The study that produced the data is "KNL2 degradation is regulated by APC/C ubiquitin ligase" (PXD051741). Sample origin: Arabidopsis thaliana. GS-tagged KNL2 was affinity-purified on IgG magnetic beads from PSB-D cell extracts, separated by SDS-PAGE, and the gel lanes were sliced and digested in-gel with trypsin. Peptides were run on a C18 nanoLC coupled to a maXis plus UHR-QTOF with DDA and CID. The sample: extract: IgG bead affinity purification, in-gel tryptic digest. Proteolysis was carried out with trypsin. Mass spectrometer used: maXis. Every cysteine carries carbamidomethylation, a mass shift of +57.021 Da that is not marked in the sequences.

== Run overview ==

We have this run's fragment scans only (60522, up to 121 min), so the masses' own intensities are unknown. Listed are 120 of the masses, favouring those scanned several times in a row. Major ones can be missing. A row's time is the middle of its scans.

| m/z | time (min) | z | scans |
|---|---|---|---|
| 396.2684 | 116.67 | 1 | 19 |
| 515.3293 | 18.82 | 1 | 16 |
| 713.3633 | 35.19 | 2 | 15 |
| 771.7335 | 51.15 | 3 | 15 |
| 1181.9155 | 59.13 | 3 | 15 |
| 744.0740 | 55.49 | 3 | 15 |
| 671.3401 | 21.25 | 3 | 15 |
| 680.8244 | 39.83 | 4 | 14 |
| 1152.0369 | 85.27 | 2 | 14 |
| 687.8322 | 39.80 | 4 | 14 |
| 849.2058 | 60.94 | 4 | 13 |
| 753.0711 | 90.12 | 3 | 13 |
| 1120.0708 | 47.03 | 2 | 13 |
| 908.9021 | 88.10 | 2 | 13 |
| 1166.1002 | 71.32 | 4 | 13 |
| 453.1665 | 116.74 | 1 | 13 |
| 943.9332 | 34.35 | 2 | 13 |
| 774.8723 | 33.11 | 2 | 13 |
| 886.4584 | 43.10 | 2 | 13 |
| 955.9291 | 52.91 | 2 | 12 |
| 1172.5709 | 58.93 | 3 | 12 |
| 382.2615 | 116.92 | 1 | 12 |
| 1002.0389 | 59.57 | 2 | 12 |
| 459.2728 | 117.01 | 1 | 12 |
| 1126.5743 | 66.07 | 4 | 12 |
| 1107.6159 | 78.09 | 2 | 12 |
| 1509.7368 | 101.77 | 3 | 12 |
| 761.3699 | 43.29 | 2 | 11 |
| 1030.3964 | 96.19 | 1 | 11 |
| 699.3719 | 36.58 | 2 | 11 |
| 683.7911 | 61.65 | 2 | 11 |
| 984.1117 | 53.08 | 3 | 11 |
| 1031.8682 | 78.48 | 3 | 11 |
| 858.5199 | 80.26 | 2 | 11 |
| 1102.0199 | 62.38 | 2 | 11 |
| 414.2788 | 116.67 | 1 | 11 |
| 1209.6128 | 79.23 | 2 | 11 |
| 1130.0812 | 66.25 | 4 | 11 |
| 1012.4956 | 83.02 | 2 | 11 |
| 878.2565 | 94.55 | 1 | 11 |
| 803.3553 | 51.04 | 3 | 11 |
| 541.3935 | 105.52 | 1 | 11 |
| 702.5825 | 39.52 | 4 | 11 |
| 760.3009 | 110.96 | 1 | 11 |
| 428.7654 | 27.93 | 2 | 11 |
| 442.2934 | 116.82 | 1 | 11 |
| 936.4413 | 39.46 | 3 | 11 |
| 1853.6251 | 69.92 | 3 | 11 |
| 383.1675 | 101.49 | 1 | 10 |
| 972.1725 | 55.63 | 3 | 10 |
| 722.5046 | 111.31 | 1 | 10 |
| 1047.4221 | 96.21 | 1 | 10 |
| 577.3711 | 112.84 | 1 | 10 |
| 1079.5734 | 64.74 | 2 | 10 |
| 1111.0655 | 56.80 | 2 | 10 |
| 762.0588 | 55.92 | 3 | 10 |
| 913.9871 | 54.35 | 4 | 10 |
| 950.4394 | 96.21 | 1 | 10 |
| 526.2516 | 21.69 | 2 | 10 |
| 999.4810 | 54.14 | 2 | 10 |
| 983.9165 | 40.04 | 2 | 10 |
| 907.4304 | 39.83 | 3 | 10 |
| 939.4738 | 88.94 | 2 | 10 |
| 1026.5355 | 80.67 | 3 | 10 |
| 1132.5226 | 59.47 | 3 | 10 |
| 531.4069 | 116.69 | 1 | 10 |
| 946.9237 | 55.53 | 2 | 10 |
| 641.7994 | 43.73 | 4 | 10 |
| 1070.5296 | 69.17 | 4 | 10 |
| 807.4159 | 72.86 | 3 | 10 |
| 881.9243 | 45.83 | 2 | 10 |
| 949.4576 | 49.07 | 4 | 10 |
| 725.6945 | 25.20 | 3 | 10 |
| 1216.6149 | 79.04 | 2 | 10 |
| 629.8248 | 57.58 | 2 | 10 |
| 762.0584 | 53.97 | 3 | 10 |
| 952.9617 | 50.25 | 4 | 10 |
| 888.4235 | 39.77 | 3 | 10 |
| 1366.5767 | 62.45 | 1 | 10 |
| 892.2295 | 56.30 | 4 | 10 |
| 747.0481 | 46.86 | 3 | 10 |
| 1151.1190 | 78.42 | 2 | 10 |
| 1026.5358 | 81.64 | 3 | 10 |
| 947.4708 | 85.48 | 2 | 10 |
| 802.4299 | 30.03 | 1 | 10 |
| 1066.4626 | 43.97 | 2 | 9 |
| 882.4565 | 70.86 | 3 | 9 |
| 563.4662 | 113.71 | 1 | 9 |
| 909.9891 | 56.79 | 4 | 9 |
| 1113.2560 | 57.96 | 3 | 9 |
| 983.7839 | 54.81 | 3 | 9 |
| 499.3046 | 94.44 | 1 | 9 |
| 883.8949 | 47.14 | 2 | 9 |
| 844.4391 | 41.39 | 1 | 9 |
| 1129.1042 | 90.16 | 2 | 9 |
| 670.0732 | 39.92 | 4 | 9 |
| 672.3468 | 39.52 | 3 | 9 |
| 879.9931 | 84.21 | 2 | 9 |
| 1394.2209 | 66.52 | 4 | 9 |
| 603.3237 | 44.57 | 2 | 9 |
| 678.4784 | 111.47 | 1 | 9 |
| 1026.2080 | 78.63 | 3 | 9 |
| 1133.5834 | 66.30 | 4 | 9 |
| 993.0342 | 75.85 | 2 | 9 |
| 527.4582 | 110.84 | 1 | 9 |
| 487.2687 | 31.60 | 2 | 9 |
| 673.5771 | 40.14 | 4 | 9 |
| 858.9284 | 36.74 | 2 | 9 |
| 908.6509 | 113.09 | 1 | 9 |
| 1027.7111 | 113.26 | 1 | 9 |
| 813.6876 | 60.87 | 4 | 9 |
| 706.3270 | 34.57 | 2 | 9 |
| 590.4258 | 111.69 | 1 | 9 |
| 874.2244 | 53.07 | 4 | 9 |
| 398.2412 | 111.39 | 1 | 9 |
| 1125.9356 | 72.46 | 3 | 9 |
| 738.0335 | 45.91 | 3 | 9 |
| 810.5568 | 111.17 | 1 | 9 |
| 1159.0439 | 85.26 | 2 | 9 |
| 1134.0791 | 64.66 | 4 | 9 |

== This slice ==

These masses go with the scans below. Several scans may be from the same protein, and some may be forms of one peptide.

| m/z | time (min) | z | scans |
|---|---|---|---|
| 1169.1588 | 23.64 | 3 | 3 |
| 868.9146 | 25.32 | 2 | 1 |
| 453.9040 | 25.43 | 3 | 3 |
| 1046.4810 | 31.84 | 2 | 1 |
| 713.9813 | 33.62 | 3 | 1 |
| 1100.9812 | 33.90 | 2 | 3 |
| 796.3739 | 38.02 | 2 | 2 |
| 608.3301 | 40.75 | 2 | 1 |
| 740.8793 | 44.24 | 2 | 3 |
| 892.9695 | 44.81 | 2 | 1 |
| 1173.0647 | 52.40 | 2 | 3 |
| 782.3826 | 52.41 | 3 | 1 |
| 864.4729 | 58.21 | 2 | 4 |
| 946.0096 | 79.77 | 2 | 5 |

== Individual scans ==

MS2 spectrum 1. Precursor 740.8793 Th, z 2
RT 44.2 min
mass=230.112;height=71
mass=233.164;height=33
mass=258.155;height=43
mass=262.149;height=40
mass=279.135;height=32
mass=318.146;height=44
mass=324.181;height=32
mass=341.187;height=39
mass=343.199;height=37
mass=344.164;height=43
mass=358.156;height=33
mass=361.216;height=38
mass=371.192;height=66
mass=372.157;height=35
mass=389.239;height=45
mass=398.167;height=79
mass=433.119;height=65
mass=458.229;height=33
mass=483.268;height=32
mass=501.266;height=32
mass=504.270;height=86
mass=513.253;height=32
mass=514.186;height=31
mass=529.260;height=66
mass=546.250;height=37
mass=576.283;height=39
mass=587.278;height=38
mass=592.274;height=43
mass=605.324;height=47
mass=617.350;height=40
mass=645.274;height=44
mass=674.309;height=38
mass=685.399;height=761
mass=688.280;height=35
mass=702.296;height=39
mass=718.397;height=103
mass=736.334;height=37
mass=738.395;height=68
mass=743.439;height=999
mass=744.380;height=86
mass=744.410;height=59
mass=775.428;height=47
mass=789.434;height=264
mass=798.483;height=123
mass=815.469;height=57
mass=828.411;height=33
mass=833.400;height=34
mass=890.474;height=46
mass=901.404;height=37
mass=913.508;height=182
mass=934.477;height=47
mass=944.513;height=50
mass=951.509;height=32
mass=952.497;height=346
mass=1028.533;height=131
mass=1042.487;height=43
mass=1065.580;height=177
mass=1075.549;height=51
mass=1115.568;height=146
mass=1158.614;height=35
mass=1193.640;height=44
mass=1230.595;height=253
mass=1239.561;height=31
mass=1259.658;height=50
Best match: GETQLYATIDLEK, 99%
Source protein: Phospholipase D alpha 2 (PLDALPHA2, Q9SSQ9)
Peak assignments:
952.497 y8
789.434 y7
1065.580 y9
718.397 y6
504.270 y4
398.167 b4-H2O
529.260 b5
389.239 y3
1193.640 y10
617.350 y5
674.309 b6-H2O
343.199 TQL internal
501.266 a5

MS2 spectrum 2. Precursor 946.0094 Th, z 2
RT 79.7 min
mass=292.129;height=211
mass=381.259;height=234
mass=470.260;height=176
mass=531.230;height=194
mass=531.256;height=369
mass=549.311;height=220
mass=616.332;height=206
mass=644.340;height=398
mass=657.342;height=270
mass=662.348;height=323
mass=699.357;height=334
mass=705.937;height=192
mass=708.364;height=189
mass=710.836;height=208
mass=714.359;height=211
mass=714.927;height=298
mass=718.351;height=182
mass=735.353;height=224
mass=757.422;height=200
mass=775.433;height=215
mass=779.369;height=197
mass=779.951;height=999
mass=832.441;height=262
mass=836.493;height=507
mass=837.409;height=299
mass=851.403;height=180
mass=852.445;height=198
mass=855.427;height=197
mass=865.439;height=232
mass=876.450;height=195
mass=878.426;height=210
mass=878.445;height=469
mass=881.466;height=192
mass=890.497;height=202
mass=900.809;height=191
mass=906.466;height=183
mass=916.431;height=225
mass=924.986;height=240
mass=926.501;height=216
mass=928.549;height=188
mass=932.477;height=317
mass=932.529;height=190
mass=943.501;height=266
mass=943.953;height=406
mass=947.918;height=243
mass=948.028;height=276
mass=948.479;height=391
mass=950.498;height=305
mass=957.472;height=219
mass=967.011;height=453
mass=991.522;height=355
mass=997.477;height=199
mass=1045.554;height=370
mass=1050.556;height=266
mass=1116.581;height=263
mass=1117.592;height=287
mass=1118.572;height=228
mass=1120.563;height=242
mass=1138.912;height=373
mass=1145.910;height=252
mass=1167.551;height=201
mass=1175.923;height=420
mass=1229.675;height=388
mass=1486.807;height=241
Best match: SGFLGSILANVEETIGVGK, 90%
Source protein: Phospholipase D alpha 2 (PLDALPHA2, Q9SSQ9)
Peak assignments:
644.340 b7-H2O
1229.675 y12
1045.554 y10
531.256 b6-H2O
662.348 b7
1117.592 y11+i
943.501 b10-NH3
1116.581 y11
832.441 y8
1486.807 y15
775.433 b8
292.129 b3
757.422 b8-H2O

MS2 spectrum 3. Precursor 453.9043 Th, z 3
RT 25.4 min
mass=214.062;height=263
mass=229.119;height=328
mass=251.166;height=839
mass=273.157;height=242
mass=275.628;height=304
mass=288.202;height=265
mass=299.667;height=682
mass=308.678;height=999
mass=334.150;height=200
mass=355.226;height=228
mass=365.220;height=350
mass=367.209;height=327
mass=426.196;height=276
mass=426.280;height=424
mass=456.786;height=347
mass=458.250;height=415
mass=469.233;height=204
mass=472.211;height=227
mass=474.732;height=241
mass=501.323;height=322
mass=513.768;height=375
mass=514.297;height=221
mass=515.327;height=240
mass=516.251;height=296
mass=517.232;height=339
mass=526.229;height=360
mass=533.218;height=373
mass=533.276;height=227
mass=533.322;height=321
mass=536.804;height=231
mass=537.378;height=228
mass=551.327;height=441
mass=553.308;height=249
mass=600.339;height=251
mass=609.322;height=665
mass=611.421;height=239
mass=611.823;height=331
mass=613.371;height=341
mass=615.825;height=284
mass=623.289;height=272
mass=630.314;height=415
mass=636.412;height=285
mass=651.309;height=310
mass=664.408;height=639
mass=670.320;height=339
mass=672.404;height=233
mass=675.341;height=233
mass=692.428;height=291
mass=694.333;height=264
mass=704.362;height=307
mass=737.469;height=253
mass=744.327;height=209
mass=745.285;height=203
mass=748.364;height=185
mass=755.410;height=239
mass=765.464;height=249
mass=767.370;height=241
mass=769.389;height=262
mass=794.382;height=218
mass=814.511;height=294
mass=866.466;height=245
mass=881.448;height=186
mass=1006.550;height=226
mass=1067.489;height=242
Best match: no reliable match

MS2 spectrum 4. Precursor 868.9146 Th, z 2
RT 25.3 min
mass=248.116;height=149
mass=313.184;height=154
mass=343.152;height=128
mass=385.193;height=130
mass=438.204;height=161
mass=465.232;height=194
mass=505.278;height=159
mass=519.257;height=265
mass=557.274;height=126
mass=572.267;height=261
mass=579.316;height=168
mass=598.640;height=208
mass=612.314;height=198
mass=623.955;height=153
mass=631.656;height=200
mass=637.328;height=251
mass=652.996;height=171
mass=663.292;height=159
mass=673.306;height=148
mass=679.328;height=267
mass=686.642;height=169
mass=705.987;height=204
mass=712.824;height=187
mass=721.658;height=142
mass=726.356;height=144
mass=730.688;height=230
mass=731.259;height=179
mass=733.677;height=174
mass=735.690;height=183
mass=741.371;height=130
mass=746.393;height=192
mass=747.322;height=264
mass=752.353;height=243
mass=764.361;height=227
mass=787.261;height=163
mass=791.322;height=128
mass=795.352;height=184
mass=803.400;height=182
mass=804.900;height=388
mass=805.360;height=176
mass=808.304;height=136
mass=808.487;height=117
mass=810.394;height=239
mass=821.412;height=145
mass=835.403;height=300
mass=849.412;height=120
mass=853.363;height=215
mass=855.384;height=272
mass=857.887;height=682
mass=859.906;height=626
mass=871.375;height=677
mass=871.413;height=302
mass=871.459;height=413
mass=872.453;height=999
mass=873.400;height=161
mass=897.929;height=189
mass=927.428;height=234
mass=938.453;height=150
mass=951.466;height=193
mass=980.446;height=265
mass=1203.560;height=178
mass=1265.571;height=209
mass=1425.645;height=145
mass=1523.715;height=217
Best match: NVVGYEHQGFTTEQK, 90%
Source protein: Protein MODIFIER OF SNC1 1 (MOS1, Q9SB63)
Peak assignments:
859.906 p-H2O(2+)
810.394 y7
927.428 b8
1523.715 y13
712.824 y12(2+)
313.184 b3
938.453 y8

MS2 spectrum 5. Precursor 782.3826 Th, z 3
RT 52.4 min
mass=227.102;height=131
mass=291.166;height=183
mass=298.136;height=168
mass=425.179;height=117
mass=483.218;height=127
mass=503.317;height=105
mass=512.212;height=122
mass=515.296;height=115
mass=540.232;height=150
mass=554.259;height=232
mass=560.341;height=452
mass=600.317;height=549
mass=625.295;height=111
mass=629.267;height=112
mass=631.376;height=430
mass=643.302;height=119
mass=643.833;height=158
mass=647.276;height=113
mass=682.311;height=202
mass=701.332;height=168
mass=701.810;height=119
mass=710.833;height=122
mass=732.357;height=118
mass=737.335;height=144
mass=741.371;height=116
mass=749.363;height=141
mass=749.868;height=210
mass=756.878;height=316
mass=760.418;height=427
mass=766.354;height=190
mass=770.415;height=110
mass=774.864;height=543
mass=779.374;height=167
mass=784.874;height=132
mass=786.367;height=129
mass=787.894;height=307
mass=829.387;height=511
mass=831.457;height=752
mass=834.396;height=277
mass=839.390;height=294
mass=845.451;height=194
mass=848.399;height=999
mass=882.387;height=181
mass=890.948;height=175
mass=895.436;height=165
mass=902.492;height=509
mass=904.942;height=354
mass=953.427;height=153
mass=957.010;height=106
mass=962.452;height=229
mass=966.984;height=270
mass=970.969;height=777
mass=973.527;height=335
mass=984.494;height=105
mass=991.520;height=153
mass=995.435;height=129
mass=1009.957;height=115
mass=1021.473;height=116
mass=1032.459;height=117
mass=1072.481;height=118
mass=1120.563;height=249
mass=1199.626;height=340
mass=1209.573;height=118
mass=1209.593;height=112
Best match: SIDGGAAAGFPDSPEAAAEAGLVSGK, 90%
Source protein: Phospholipase D alpha 2 (PLDALPHA2, Q9SSQ9)
Peak assignments:
831.457 y9
600.317 y13(2+)
829.387 b10-H2O
902.492 y10
560.341 y6
631.376 y7
760.418 y8
1199.626 y13
973.527 y11
554.259 b7-H2O
749.868 y16(2+)
682.311 b9-H2O
291.166 y3
298.136 b3-H2O
643.833 y14(2+)
227.102 PE internal
483.218 b6-H2O
643.302 b8
625.295 b8-H2O
503.317 y5

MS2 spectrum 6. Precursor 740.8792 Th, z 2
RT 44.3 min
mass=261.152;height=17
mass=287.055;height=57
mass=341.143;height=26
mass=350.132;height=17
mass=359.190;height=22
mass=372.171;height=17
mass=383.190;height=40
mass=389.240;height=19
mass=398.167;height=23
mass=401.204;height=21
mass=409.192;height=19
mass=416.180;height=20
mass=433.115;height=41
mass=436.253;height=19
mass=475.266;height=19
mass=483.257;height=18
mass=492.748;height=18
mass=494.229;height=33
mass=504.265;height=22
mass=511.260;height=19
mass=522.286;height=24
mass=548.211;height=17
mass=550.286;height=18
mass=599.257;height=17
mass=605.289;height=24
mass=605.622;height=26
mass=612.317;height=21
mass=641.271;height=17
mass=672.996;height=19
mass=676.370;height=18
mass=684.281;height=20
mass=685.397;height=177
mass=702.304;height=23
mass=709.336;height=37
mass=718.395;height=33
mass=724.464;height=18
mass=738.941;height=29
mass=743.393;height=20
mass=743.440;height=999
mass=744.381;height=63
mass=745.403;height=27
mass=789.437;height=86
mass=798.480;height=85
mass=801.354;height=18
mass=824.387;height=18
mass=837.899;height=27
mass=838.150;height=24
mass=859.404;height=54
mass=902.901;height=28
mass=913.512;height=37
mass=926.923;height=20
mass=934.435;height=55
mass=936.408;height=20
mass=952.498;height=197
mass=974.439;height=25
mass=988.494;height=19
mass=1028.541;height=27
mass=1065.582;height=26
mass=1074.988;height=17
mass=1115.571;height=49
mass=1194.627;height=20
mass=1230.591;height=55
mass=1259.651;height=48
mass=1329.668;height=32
The same precursor as scan 1 and at about the same time. The peaks in common include scan 1's y3, y4, y6, y7, y8 and y9.
Best match: GETQLYATIDLEK, 90%
Source protein: Phospholipase D alpha 2 (PLDALPHA2, Q9SSQ9)
Peak assignments:
952.498 y8
789.437 y7
718.395 y6
1065.582 y9
398.167 b4-H2O
504.265 y4
416.180 b4
389.240 y3

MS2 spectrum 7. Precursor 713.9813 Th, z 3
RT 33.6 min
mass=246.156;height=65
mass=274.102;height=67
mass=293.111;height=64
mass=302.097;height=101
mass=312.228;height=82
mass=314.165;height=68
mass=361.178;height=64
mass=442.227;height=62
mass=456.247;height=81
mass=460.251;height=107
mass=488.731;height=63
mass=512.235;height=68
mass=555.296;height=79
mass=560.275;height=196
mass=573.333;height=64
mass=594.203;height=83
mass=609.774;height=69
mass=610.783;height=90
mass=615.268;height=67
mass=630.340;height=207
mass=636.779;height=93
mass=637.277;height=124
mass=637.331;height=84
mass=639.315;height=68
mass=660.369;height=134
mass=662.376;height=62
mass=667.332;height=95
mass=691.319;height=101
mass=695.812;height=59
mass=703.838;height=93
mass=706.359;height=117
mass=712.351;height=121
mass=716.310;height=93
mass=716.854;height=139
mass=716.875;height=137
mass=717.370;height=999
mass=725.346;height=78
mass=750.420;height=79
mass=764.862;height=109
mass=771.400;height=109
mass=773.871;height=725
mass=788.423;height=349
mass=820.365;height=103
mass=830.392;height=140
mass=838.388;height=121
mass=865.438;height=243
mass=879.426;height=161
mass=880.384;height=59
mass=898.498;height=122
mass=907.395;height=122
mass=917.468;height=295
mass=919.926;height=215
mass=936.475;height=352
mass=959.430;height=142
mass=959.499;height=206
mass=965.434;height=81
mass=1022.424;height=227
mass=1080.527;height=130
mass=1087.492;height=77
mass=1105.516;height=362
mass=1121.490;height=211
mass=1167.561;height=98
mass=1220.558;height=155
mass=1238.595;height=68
Best match: DGEYEPSEKPEPDTDYIR, 90%
Source protein: Phospholipase D alpha 2 (PLDALPHA2, Q9SSQ9)
Peak assignments:
773.871 y13(2+)
1105.516 y9
919.926 y15(2+)
879.426 y7
838.388 y14(2+)
764.862 y13-H2O(2+)
302.097 b3
667.332 y5
594.203 b5
725.346 y12(2+)
1087.492 y9-H2O
274.102 a3
442.227 PSEK internal
Another precursor seems to contribute: VSASYEQSLVDAR, charge 2, m/z 712.85; its peaks: y2 246.156, y4 460.251, y5 573.333, b6 637.277, y6 660.369, y7 788.423, y8 917.468, y9 1080.527, y10 1167.561, y11 1238.595

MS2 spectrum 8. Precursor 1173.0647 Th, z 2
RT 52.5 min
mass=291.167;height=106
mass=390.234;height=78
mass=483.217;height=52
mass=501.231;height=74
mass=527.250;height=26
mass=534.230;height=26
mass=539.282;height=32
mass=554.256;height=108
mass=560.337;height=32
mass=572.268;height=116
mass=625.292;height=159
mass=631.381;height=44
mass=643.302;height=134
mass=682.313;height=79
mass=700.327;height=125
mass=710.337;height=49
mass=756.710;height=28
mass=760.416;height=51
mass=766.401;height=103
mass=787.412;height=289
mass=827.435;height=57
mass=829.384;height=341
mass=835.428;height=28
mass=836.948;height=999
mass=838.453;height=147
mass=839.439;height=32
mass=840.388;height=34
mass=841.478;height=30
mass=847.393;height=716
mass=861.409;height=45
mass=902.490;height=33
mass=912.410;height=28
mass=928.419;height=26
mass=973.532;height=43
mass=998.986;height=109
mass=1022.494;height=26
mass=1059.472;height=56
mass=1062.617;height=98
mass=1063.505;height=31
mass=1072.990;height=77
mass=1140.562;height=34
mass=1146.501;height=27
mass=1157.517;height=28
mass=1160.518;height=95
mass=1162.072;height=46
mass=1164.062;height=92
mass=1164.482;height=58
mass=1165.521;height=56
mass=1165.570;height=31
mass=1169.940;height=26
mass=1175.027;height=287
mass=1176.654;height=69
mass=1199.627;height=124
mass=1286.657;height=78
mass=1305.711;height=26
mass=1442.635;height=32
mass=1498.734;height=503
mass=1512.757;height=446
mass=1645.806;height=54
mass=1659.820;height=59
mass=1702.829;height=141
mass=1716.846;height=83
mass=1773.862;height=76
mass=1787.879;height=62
The same neutral mass as scan 5, in a different charge state and at about the same time. Shared peaks include that scan's b8, y3, y6, y7, y8, y10, y11 and y13.
Best match: SIDGGAAAGFPDSPEAAAEAGLVSGK, 99%
Source protein: Phospholipase D alpha 2 (PLDALPHA2, Q9SSQ9)
Peak assignments:
847.393 b10
1498.734 y16
829.384 b10-H2O
625.292 b8-H2O
1702.829 y18
643.302 b8
700.327 b9
1199.627 y13
572.268 b7
554.256 b7-H2O
291.167 y3
1164.062 p-H2O(2+)
682.313 b9-H2O
390.234 y4
1286.657 y14
1773.862 y19
501.231 b6
1059.472 b12
1645.806 y17
483.217 b6-H2O
760.416 y8
631.381 y7
973.532 y11
902.490 y10
560.337 y6
1146.501 b13

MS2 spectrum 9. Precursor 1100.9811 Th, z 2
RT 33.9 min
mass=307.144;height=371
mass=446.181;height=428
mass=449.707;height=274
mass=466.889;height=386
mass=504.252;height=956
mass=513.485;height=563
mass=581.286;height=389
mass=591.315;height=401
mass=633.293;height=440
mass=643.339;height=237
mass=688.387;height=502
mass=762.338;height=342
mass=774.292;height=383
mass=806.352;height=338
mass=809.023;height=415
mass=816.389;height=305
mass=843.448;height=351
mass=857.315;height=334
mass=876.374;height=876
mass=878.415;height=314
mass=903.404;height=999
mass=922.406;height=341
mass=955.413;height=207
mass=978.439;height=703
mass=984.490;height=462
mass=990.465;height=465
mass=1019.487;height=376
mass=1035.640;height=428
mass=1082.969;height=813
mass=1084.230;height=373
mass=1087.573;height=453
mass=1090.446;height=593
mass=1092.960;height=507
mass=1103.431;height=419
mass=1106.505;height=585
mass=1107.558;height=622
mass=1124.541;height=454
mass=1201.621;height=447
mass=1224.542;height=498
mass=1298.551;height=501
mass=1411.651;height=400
Best match: VSGDSSEQISSFTNEESQNR, 90%
Source protein: Protein MODIFIER OF SNC1 1 (MOS1, Q9SB63)
Peak assignments:
903.404 b9
504.252 y4
876.374 y7
1106.505 y9-H2O
1298.551 y11
1224.542 b12
633.293 y5
446.181 b5
1411.651 y12
762.338 y6

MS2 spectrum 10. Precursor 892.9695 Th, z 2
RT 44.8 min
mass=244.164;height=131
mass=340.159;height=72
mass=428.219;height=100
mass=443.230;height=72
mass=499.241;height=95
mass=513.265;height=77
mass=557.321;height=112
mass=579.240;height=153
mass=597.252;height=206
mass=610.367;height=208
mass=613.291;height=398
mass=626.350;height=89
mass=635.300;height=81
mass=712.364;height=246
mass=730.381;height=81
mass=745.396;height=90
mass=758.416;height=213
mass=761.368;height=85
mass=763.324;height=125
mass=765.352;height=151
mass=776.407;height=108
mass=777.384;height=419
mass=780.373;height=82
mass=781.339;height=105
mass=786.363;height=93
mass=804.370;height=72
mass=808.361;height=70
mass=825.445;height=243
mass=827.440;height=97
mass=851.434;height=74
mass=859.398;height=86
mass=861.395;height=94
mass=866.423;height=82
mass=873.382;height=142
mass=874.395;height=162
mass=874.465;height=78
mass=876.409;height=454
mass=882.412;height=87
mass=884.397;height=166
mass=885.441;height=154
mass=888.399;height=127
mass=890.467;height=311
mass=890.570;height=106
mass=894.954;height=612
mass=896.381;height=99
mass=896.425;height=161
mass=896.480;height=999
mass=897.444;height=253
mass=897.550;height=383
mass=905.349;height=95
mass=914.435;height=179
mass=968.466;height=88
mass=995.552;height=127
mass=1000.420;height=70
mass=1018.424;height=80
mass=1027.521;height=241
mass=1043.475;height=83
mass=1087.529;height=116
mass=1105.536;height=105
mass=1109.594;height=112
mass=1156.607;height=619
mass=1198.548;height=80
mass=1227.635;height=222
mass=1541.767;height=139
Best match: VSLYQDAHIPGNFVPK, 90%
Source protein: Phospholipase D alpha 2 (PLDALPHA2, Q9SSQ9)
Peak assignments:
777.384 b7
1027.521 b9
758.416 y7
914.435 b8
896.425 b8-H2O
1541.767 b14
244.164 y2

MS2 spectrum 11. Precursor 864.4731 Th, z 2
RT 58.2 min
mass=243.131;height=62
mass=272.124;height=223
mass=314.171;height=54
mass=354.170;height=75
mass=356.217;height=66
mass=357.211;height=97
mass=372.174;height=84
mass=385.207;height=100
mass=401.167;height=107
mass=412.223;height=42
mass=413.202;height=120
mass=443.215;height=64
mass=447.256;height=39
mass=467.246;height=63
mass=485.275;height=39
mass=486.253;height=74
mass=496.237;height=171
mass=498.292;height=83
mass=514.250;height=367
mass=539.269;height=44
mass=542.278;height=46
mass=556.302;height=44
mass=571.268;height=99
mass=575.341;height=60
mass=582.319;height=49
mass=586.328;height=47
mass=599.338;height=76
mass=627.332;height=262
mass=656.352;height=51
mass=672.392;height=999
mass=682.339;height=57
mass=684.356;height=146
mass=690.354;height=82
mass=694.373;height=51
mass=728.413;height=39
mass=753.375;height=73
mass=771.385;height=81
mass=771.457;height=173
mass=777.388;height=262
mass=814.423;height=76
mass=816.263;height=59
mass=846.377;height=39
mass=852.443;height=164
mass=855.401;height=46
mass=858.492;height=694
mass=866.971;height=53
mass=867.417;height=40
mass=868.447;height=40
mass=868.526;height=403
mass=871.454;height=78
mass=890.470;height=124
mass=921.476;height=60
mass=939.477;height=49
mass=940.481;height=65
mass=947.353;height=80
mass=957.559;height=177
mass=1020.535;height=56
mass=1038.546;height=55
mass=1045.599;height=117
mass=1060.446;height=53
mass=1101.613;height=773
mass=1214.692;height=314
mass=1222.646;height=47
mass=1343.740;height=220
Best match: AAEIELGSVSVPSLDIK, 99%
Source protein: Protein MODIFIER OF SNC1 1 (MOS1, Q9SB63)
Peak assignments:
672.392 y6
1101.613 y11
858.492 y8
514.250 b5
1214.692 y12
627.332 b6
272.124 b3
1343.740 y13
957.559 y9
771.457 y7
496.237 b5-H2O
852.443 b9-H2O
684.356 b7
413.202 PSLD internal
385.207 b4
357.211 y3-H2O
372.174 EIE internal
771.385 b8
599.338 y12-NH3(2+)
486.253 a5
753.375 b8-H2O
356.217 IEL internal
443.215 AEIE internal
243.131 EI internal
575.341 y5
1038.546 b11-H2O
314.171 AEI internal
939.477 b10-H2O

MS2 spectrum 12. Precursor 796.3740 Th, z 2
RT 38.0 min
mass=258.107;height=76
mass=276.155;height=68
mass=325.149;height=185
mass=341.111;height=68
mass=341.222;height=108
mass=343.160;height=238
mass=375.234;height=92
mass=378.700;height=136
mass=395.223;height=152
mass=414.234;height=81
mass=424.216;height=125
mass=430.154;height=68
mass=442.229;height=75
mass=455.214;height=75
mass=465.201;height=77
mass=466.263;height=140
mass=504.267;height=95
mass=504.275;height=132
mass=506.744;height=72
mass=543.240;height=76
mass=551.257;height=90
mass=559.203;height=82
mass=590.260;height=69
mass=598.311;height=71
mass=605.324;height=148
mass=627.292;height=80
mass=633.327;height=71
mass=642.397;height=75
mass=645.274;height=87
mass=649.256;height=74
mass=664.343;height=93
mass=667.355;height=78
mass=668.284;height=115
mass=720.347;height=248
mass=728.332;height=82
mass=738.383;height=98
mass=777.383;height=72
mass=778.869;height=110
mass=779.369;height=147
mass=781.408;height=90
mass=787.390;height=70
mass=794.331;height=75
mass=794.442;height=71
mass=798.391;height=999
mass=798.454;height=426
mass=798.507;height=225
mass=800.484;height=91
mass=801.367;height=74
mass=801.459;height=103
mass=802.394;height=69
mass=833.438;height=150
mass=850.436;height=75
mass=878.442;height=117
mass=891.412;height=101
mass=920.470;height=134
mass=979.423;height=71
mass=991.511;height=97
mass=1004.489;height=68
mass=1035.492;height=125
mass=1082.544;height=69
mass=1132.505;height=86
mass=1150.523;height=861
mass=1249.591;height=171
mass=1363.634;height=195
Best match: EVNVDDSLDTESIR, 99%
Source protein: Protein MODIFIER OF SNC1 1 (MOS1, Q9SB63)
Peak assignments:
1150.523 y10
720.347 y6
343.160 b3
1363.634 y12
325.149 b3-H2O
1249.591 y11
833.438 y7
605.324 y5
920.470 y8
504.275 y4
424.216 b4-H2O
1035.492 y9
375.234 y3
1132.505 y10-H2O
414.234 a4
442.229 b4

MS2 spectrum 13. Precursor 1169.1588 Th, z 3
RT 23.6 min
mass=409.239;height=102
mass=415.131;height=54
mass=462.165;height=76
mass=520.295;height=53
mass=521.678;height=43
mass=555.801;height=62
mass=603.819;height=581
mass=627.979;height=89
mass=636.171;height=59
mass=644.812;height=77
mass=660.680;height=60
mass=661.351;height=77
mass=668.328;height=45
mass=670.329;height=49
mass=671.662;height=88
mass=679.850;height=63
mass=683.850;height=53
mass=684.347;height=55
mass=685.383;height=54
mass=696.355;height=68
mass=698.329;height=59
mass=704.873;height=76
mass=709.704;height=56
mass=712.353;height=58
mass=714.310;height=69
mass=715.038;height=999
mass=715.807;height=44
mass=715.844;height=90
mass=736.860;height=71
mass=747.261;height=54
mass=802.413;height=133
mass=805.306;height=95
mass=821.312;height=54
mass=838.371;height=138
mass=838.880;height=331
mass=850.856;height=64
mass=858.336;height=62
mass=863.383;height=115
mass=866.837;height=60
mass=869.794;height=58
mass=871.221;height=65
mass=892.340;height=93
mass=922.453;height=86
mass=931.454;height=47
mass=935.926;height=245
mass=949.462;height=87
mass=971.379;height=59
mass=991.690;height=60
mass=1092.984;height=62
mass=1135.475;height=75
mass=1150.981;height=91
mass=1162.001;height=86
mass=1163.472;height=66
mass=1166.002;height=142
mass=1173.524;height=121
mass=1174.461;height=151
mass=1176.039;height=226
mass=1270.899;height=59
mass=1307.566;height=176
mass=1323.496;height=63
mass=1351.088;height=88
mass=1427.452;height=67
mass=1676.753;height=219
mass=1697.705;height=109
Best match: NM[Oxidation]EAASNASPADM[Oxidation]PTDPGSHSSNATNSVEPTGGSGK, 60%
Source protein: Protein MODIFIER OF SNC1 1 (MOS1, Q9SB63), if the peptide is right
Peak assignments:
935.926 y20(2+)
1307.566 y27(2+)
1166.002 y24(2+)
805.306 b8
892.340 b9
1351.088 y28(2+)
462.165 b4
1163.472 p-NH3(3+)
971.379 b10-H2O

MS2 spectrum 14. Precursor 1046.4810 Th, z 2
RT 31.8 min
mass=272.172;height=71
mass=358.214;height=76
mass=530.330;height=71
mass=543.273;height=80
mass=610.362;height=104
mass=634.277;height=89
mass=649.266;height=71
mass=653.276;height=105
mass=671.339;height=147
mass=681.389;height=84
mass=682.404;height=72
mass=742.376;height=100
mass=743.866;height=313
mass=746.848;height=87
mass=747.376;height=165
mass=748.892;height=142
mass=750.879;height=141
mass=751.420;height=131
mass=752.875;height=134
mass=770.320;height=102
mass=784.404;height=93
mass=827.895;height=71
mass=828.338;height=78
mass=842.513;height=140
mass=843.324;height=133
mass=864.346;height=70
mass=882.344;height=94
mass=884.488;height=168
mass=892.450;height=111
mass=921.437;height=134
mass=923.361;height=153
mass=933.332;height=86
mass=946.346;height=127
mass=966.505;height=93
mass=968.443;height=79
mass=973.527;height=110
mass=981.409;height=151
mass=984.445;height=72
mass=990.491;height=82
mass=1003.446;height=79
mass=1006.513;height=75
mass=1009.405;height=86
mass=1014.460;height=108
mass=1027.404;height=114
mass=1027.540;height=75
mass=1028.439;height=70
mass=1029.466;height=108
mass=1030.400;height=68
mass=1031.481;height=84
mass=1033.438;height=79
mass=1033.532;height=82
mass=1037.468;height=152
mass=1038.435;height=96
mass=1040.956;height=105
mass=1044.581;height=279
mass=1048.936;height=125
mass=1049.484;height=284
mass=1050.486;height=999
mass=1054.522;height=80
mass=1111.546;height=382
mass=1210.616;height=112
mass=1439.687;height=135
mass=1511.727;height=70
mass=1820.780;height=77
Best match: TSTEYAN[Deamidated]NVGPSQQDNLPR, 50%; TSTEYANN[Deamidated]VGPSQQDNLPR, 35%
Source protein: Protein MODIFIER OF SNC1 1 (MOS1, Q9SB63)
Peak assignments (best match):
1111.546 y10
1037.468 p-H2O(2+)
981.409 b9
1439.687 y13
1210.616 y11
653.276 b6
742.376 y6
1038.435 b10
882.344 b8
746.848 y14-H2O(2+)
1054.522 y9
1820.780 b17
272.172 y2
864.346 b8-H2O

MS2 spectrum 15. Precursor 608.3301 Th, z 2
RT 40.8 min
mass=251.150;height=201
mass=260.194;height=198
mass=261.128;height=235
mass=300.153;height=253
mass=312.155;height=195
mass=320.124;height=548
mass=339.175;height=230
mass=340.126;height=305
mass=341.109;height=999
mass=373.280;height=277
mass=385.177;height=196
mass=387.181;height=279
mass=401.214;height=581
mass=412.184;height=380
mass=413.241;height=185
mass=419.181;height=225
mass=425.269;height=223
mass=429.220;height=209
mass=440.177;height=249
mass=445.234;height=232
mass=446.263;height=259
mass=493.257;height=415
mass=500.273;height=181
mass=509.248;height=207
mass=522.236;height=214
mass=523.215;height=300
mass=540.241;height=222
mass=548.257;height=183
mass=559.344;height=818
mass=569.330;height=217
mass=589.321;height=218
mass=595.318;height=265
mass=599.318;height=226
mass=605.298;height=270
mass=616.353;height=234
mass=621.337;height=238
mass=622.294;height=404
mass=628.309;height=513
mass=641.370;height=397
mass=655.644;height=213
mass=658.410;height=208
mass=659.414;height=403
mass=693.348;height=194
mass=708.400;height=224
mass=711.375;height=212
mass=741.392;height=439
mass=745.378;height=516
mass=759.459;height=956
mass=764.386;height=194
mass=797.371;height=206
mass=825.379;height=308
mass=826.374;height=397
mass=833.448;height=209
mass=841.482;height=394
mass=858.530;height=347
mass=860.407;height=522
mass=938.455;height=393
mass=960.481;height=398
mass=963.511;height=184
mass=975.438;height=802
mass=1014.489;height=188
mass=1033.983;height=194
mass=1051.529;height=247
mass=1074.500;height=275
Best match: QGGDVTVGELLK, 99%
Source protein: Phospholipase D alpha 2 (PLDALPHA2, Q9SSQ9)
Peak assignments:
341.109 b4-NH3
759.459 y7
559.344 y5
938.455 b10-H2O
858.530 y8
825.379 b9-H2O
340.126 b4-H2O
373.280 y3
300.153 GEL internal
440.177 b5-NH3
1051.529 b11-H2O
599.318 p-H2O(2+)
540.241 b6-H2O
658.410 y6
260.194 y2
413.241 GELL internal

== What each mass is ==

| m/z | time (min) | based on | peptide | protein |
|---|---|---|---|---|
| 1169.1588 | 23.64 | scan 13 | NM[Oxidation]EAASNASPADM[Oxidation]PTDPGSHSSNATNSVEPTGGSGK (uncertain) | MOS1, if the peptide is right |
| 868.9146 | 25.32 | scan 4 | NVVGYEHQGFTTEQK | MOS1 |
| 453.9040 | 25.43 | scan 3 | unknown | - |
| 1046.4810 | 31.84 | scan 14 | TSTEYAN[Deamidated]NVGPSQQDNLPR (site uncertain) | MOS1 |
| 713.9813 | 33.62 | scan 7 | DGEYEPSEKPEPDTDYIR | PLDALPHA2 |
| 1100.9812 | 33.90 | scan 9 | VSGDSSEQISSFTNEESQNR | MOS1 |
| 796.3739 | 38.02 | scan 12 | EVNVDDSLDTESIR | MOS1 |
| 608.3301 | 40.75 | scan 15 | QGGDVTVGELLK | PLDALPHA2 |
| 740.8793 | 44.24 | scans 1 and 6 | GETQLYATIDLEK | PLDALPHA2 |
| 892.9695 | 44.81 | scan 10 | VSLYQDAHIPGNFVPK | PLDALPHA2 |
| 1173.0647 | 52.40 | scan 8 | SIDGGAAAGFPDSPEAAAEAGLVSGK | PLDALPHA2 |
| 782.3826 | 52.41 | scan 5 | SIDGGAAAGFPDSPEAAAEAGLVSGK | PLDALPHA2 |
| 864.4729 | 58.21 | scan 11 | AAEIELGSVSVPSLDIK | MOS1 |
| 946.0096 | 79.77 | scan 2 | SGFLGSILANVEETIGVGK | PLDALPHA2 |

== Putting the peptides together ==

- Scans 1, 2, 5, 6, 7, 8, 10 and 15: 6 peptides of Phospholipase D alpha 2 (PLDALPHA2, Q9SSQ9). These scans cover residues 27-58, 182-197, 248-259, 468-493 and 632-649 of its 810 residues.
- Scans 4, 9, 11, 12 and 14: 5 peptides of Protein MODIFIER OF SNC1 1 (MOS1, Q9SB63). These scans cover residues 643-656, 764-782, 895-931 and 1258-1272 of its 1412 residues. Scan 13 may belong here too.